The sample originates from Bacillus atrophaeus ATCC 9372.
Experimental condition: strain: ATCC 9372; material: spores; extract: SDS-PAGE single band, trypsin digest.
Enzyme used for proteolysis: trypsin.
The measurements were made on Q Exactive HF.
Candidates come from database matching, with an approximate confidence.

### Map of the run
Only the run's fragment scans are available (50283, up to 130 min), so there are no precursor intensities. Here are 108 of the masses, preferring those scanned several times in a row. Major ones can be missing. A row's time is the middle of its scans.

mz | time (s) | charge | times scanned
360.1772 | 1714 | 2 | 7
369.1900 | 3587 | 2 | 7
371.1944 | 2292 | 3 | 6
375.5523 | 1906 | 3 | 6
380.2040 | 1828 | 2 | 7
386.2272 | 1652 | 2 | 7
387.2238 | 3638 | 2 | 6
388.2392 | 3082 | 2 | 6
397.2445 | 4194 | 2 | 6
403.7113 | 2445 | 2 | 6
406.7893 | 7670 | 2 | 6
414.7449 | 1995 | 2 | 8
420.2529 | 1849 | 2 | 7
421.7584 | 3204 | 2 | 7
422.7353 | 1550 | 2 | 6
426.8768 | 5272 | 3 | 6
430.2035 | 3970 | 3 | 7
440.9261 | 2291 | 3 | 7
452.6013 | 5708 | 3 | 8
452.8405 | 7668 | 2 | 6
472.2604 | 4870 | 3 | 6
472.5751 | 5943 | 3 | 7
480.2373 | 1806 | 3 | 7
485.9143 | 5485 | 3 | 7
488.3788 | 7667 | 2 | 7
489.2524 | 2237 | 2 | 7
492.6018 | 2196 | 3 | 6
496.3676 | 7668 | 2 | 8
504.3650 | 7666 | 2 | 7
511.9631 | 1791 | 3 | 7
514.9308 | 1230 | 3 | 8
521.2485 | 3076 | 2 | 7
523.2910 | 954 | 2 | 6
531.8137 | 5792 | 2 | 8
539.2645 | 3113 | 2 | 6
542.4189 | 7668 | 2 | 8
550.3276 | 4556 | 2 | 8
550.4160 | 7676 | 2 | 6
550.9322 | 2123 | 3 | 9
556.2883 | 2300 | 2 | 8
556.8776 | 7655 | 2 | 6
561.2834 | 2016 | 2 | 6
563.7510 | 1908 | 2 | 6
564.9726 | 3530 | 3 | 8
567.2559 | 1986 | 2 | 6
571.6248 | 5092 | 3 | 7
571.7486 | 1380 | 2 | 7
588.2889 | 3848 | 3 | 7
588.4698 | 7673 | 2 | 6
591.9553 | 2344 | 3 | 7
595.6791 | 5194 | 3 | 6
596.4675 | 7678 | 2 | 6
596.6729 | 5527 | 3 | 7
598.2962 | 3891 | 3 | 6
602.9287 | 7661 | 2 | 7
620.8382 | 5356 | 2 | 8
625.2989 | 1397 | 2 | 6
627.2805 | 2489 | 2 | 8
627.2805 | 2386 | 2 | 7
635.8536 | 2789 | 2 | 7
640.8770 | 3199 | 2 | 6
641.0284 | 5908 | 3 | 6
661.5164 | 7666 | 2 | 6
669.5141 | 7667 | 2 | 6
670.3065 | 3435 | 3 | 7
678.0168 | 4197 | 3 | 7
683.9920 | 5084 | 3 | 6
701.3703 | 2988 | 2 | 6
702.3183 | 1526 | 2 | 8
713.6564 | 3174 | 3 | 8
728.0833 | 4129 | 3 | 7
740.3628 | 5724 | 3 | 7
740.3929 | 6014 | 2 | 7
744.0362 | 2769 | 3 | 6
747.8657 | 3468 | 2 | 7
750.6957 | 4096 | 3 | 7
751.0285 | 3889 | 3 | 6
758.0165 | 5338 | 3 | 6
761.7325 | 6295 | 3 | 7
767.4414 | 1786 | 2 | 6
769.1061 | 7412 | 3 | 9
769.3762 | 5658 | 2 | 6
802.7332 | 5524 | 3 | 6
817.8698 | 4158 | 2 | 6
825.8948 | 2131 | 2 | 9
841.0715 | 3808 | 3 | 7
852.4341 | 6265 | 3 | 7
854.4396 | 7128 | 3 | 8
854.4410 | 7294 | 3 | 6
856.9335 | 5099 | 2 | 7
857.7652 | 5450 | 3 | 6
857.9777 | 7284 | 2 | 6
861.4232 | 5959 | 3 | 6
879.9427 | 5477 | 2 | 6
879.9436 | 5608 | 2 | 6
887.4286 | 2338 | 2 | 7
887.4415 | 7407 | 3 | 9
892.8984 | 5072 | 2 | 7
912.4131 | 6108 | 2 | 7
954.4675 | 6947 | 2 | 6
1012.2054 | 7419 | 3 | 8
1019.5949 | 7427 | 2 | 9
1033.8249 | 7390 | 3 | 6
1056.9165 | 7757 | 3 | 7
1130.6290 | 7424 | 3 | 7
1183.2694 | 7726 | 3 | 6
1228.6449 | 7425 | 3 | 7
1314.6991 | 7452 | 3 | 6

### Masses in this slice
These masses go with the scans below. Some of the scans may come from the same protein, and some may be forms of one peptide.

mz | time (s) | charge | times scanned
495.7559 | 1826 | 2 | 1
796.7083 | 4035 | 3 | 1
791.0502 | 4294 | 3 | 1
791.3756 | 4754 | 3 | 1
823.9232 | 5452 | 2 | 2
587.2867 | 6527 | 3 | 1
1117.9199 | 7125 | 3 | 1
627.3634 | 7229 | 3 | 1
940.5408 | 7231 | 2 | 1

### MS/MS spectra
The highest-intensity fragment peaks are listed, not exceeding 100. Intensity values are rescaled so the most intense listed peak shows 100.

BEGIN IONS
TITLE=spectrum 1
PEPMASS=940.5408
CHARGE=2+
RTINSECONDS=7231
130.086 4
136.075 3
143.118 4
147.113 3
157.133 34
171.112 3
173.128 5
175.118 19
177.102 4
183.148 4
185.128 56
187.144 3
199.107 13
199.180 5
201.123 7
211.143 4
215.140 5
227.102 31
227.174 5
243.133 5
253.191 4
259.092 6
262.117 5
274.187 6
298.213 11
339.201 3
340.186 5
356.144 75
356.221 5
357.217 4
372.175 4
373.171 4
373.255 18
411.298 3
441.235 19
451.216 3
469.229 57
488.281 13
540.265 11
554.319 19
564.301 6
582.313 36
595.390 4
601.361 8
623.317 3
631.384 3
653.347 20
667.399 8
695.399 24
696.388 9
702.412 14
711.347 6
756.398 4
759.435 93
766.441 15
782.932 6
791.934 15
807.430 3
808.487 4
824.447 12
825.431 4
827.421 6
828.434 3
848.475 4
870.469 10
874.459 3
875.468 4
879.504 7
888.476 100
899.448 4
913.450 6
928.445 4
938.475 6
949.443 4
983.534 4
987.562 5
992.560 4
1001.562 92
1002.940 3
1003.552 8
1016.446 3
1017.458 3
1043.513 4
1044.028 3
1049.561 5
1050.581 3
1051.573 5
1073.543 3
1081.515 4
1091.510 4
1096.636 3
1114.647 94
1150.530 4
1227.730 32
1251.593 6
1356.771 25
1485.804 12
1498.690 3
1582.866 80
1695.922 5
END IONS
Identified fragments:
157.133	a2
175.118	y1
183.148	internal LP-CO
185.128	b2
187.144	internal TI-CO
199.107	internal PE-CO
199.180	internal IL-CO
211.143	internal LP
215.140	internal TI
227.102	internal PE
227.174	internal IL
243.133	internal EI
259.092	internal EE
274.187	y2
298.213	b3
340.186	internal LPE
356.144	internal PEE
372.175	internal EEI
373.255	y3
469.229	internal LPEE
488.281	y4
582.313	internal PEEIL
601.361	y5
653.347	b6
695.399	internal PEEILL
702.412	y6
759.435	y7
766.441	b7
782.932	y14-H2O++
791.934	y14++
848.475	y15++
870.469	y8-H2O
879.504	b8
888.476	y8
1001.562	y9
1096.636	y10-H2O
1114.647	y10
1227.730	y11
1356.771	y12
1485.804	y13
1582.866	y14
What it could be:
* AILPEEILLEGTIDVVR (99%)

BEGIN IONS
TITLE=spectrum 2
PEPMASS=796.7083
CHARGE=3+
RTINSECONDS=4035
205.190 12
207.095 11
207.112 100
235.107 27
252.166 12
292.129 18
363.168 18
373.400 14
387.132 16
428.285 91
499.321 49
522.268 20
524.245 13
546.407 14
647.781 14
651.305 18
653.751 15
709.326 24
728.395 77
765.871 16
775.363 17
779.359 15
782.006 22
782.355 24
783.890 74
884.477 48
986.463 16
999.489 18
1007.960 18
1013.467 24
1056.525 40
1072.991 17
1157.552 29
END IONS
Identified fragments:
207.112	a2
235.107	b2
292.129	internal YQ
363.168	b3
428.285	y4
499.321	y5
728.395	y7
884.477	y9
1013.467	b9
1056.525	y11
What it could be:
* AYQEN[+0.9840]GHIVAM[+15.9949]TGDGVNDAPAIK (90%)

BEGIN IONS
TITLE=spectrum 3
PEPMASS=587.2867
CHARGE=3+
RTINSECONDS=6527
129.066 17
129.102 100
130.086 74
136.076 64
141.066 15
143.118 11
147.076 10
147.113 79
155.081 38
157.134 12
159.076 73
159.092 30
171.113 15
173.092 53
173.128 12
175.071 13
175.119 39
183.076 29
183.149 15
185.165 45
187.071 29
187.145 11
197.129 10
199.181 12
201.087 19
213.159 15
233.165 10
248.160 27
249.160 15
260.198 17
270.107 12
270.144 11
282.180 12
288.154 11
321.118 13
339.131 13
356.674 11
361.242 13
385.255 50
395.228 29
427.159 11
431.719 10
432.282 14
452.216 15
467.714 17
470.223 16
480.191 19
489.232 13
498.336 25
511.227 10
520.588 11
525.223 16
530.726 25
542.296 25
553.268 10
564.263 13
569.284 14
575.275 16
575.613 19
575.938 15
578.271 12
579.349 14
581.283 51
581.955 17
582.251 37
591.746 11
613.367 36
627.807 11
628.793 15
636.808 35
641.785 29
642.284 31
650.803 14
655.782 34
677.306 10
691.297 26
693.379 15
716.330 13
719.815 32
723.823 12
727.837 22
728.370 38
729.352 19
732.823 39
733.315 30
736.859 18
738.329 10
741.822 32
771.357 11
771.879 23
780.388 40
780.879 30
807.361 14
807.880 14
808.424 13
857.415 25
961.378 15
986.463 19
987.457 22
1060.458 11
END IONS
Identified fragments:
129.102	y1-H2O
130.086	y1-NH3
147.113	y1
173.092	a2
183.076	b2-H2O
201.087	b2
260.198	y2
270.107	b3-H2O
270.144	internal SSL-H2O
288.154	internal SSL
361.242	y3
432.282	y4
470.223	b5-H2O
520.588	y14+++
530.726	y9++
569.284	b6-H2O
578.271	y10-H2O++
579.349	y5
581.283	precursor-H2O+++
627.807	y11-H2O++
636.808	y11++
736.859	y13++
771.879	y14-NH3++
780.388	y14++
808.424	y7
961.378	y8
1060.458	y9
What it could be:
* EASSLVLVDDNFATIK plus a calcium ion in place of two protons (+37.947 Da), site not determined (90%)

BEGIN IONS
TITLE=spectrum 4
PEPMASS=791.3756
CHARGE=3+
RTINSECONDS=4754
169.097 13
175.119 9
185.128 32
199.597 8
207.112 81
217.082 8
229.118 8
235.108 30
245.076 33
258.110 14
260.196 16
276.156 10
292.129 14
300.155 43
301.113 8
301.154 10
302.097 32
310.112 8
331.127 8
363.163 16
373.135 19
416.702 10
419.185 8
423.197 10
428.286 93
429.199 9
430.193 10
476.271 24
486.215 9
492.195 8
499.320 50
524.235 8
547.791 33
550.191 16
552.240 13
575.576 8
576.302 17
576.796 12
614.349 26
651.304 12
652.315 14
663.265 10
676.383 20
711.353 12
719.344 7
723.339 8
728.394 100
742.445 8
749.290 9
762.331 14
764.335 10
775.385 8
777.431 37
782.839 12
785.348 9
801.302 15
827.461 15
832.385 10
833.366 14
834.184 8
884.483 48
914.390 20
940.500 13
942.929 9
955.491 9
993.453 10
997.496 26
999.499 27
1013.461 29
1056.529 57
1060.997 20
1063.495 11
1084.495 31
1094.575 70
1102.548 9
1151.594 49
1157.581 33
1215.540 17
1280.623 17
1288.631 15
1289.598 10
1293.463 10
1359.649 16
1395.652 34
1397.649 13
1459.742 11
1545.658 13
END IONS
Relative to scan 2, the neutral mass is about 16.00 Da lighter. The peaks in common include scan 2's b2, b3, b9, y4, y5, y7, y9 and y11.
Identified fragments:
169.097	internal AP
185.128	internal AI
207.112	a2
217.082	internal EN[+0.9840]-CO
235.108	b2
245.076	internal EN[+0.9840]
258.110	internal QE
260.196	y2
292.129	internal YQ
301.113	internal NDA
302.097	internal EN[+0.9840]G
310.112	internal N[+0.9840]GH
363.163	b3
373.135	internal QEN[+0.9840]
423.197	internal N[+0.9840]GHI
428.286	y4
499.320	y5
614.349	y6
711.353	y7-NH3
728.394	y7
764.335	b15-H2O++
801.302	b7
827.461	y8
884.483	y9
914.390	b8
999.499	y10
1013.461	b9
1056.529	y11
1060.997	y21-NH3++
1084.495	b10
1157.581	y12
1215.540	b11
1288.631	y13
1359.649	y14
1545.658	b15
What it could be:
* AYQEN[+0.9840]GHIVAMTGDGVNDAPAIK (90%)

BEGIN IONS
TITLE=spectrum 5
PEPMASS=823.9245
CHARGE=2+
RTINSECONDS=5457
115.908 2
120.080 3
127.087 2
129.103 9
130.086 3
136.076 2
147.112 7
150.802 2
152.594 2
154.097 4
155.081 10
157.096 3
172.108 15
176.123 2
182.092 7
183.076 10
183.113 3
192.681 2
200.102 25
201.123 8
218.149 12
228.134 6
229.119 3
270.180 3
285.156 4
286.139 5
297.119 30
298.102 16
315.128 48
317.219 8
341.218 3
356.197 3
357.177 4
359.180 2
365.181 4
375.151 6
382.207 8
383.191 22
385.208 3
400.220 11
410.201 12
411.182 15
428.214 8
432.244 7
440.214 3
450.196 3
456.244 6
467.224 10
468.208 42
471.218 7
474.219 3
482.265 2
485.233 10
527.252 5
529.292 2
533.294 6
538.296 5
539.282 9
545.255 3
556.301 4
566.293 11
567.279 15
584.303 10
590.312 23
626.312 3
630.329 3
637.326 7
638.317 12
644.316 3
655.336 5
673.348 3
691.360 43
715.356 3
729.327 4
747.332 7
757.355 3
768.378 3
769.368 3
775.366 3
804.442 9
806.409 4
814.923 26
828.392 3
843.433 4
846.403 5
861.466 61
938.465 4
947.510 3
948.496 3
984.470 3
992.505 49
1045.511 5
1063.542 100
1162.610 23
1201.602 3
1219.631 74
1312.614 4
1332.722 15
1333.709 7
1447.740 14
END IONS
Identified fragments:
129.103	y1-H2O
130.086	y1-NH3
147.112	y1
157.096	internal GV
172.108	a2
182.092	b2-H2O
183.076	b2-NH3
200.102	b2
201.123	y2-NH3
218.149	y2
228.134	internal GVA
229.119	internal DI
270.180	internal IGV
286.139	internal DIG
297.119	b3-H2O
298.102	b3-NH3
315.128	b3
317.219	y3
341.218	internal IGVA
357.177	internal ADIG
375.151	internal TGTD
385.208	internal DIGV
400.220	a4
410.201	b4-H2O
411.182	b4-NH3
428.214	b4
432.244	y4
467.224	b5-H2O
468.208	b5-NH3
485.233	b5
533.294	y5
566.293	b6-H2O
567.279	b6-NH3
584.303	b6
590.312	y6
637.326	b7-H2O
638.317	b7-NH3
655.336	b7
673.348	y7-H2O
691.360	y7
804.442	y8
814.923	precursor-H2O++
861.466	y9
938.465	b10-H2O
992.505	y10
1063.542	y11
1162.610	y12
1219.631	y13
1312.614	b14-H2O
1332.722	y14
1447.740	y15
What it could be:
* QADIGVAMGITGTDVAK (99%)

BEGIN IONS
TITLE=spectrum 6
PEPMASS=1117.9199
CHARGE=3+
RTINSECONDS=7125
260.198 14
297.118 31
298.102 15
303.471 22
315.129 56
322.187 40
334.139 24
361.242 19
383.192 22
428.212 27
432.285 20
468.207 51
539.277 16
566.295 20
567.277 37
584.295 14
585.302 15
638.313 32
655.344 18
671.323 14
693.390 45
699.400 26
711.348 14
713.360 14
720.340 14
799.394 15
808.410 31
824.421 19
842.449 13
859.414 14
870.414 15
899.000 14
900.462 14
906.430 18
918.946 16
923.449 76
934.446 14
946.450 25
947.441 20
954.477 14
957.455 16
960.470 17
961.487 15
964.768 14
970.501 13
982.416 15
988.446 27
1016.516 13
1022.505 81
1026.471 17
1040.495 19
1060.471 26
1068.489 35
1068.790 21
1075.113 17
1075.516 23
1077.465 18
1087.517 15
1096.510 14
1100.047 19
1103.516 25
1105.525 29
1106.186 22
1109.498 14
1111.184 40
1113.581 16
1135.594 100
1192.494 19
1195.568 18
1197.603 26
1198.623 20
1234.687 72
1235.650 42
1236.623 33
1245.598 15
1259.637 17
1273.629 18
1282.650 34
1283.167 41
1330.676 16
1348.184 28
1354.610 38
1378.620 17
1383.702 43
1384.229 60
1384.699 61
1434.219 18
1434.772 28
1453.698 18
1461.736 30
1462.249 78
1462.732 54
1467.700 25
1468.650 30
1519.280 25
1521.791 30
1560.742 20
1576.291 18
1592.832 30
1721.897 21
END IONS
Identified fragments:
260.198	y2
297.118	b3-H2O
298.102	b3-NH3
315.129	b3
361.242	y3
428.212	b4
432.285	y4
468.207	b5-NH3
566.295	b6-H2O
567.277	b6-NH3
584.295	b6
585.302	b6 M+1
638.313	b7-NH3
655.344	b7
693.390	y6
808.410	y7
870.414	b18-H2O++
906.430	y8-NH3
923.449	y8
1022.505	y9
1040.495	b11-NH3
1135.594	y10
1197.603	y23++
1234.687	y11
1282.650	y25++
1348.184	y26++
1383.702	y27++
1434.772	y13
1461.736	y29++
1462.249	y29++ M+1
1521.791	y14
1592.832	y15
1721.897	y16
What it could be:
* QADIGVAMGITGTDVAKEASSLVLVDDNFATIK via the M+2 peak (90%)

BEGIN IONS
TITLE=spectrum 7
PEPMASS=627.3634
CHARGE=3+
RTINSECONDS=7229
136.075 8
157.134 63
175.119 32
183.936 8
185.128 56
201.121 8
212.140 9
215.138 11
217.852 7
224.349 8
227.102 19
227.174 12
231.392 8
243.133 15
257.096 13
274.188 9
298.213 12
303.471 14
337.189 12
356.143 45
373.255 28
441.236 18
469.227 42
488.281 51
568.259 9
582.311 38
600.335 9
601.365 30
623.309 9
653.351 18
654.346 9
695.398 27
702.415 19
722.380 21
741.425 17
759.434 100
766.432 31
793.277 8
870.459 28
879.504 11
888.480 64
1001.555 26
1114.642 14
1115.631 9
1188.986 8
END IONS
Same neutral mass as scan 1, at another charge and at about the same time. The peaks in common include scan 1's y3, y4, y5, y6, y7, y8, y9 and y10.
Identified fragments:
157.134	a2
175.119	y1
185.128	b2
215.138	internal TI
227.102	internal PE
227.174	internal IL
243.133	internal EI
274.188	y2
298.213	b3
356.143	internal PEE
373.255	y3
469.227	internal LPEE
488.281	y4
582.311	internal PEEIL
601.365	y5
653.351	b6
695.398	internal PEEILL
702.415	y6
741.425	y7-H2O
759.434	y7
766.432	b7
870.459	y8-H2O
888.480	y8
1001.555	y9
1114.642	y10
What it could be:
* AILPEEILLEGTIDVVR (99%)

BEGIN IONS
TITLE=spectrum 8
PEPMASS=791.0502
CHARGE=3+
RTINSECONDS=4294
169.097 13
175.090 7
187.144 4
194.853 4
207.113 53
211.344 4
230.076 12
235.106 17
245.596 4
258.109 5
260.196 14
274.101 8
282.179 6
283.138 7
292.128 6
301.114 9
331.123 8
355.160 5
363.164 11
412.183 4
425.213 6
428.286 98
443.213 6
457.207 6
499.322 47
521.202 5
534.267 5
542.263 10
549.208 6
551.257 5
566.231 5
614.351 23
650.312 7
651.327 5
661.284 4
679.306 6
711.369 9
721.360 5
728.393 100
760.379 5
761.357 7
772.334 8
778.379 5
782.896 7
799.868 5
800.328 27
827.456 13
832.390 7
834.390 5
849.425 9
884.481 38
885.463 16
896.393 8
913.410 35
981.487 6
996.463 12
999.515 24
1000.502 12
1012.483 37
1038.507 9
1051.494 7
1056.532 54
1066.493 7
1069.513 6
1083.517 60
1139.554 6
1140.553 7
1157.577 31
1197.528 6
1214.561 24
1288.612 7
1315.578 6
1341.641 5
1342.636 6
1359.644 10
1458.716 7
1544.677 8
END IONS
Against scan 4, the neutral mass is about 0.98 Da lighter. Recurring here: that scan's y7, y8, y9, y10, y11, y12, y13 and y14. Moved by the same mass: that scan's b7 to 800.328, b8 to 913.410, b9 to 1012.483, b10 to 1083.517, b11 to 1214.561.
Identified fragments:
169.097	internal AP
207.113	a2
230.076	internal ND
235.106	b2
258.109	internal QE
260.196	y2
274.101	internal TGD
282.179	internal PAI
292.128	internal YQ
301.114	internal ENG
331.123	internal TGDG
355.160	internal DAPA
363.164	b3
428.286	y4
457.207	b8++
499.322	y5
542.263	b10++
614.351	y6
711.369	y7-NH3
721.360	y15-NH3++
728.393	y7
772.334	a7
800.328	b7
827.456	y8
884.481	y9
896.393	b8-NH3
913.410	b8
981.487	y10-H2O
996.463	y20-NH3++
999.515	y10
1012.483	b9
1038.507	y11-H2O
1056.532	y11
1066.493	b10-NH3
1083.517	b10
1139.554	y12-H2O
1140.553	y12-NH3
1157.577	y12
1197.528	b11-NH3
1214.561	b11
1288.612	y13
1341.641	y14-H2O
1342.636	y14-NH3
1359.644	y14
1458.716	y15
1544.677	b15
What it could be:
* AYQENGHIVAMTGDGVNDAPAIK (99%)

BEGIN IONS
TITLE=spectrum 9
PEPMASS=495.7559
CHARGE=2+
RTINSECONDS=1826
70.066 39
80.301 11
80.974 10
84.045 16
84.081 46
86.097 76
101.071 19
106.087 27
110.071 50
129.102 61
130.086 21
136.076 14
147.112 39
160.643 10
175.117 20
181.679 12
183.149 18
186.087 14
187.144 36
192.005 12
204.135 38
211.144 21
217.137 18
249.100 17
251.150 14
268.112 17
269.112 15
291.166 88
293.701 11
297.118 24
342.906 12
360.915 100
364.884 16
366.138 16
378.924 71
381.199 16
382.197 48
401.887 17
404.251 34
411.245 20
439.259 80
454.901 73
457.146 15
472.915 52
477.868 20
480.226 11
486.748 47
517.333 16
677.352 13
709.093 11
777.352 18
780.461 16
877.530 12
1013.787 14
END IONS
Identified fragments:
84.045	imm Q-NH3
84.081	imm K-NH3
86.097	imm L/I
101.071	a1
129.102	y1-H2O
130.086	y1-NH3
147.112	y1
186.087	b2
204.135	y2
291.166	y3
297.118	b3-NH3
404.251	y4
457.146	b4-NH3
486.748	precursor-H2O++
517.333	y5
What it could be:
* QGQC[+57.0215]IISGK (99%)

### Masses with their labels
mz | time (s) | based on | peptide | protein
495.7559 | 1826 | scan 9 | QGQC[+57.0215]IISGK | YqfC (A0ABM5LZF1)
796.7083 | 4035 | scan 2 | AYQEN[+0.9840]GHIVAM[+15.9949]TGDGVNDAPAIK | P-type calcium transport ATPase (A0ABN3ZBE9)
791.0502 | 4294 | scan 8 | AYQENGHIVAMTGDGVNDAPAIK | P-type calcium transport ATPase (A0ABN3ZBE9)
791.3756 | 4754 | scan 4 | AYQEN[+0.9840]GHIVAMTGDGVNDAPAIK | P-type calcium transport ATPase (A0ABN3ZBE9)
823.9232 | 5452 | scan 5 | QADIGVAMGITGTDVAK | P-type calcium transport ATPase (A0ABN3ZBE9)
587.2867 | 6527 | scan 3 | EASSLVLVDDNFATIK with a calcium ion in place of two protons (+37.947 Da) (unlocalised) | P-type calcium transport ATPase (A0ABN3ZBE9)
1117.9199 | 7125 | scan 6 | QADIGVAMGITGTDVAKEASSLVLVDDNFATIK via the M+2 peak | P-type calcium transport ATPase (A0ABN3ZBE9)
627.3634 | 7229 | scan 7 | AILPEEILLEGTIDVVR | YqfC (A0ABM5LZF1)
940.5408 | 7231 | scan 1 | AILPEEILLEGTIDVVR | YqfC (A0ABM5LZF1)

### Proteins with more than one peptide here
- Scans 1, 7 and 9: 2 peptides of YqfC (BATR1942_10990, A0ABM5LZF1). These scans cover residues 59-67 and 73-89 of its 93 residues.
- Scans 2, 3, 4, 5, 6 and 8: 4 peptides of P-type calcium transport ATPase (BATR1942_05620, A0ABN3ZBE9). These scans cover residues 620-675 of its 890 residues.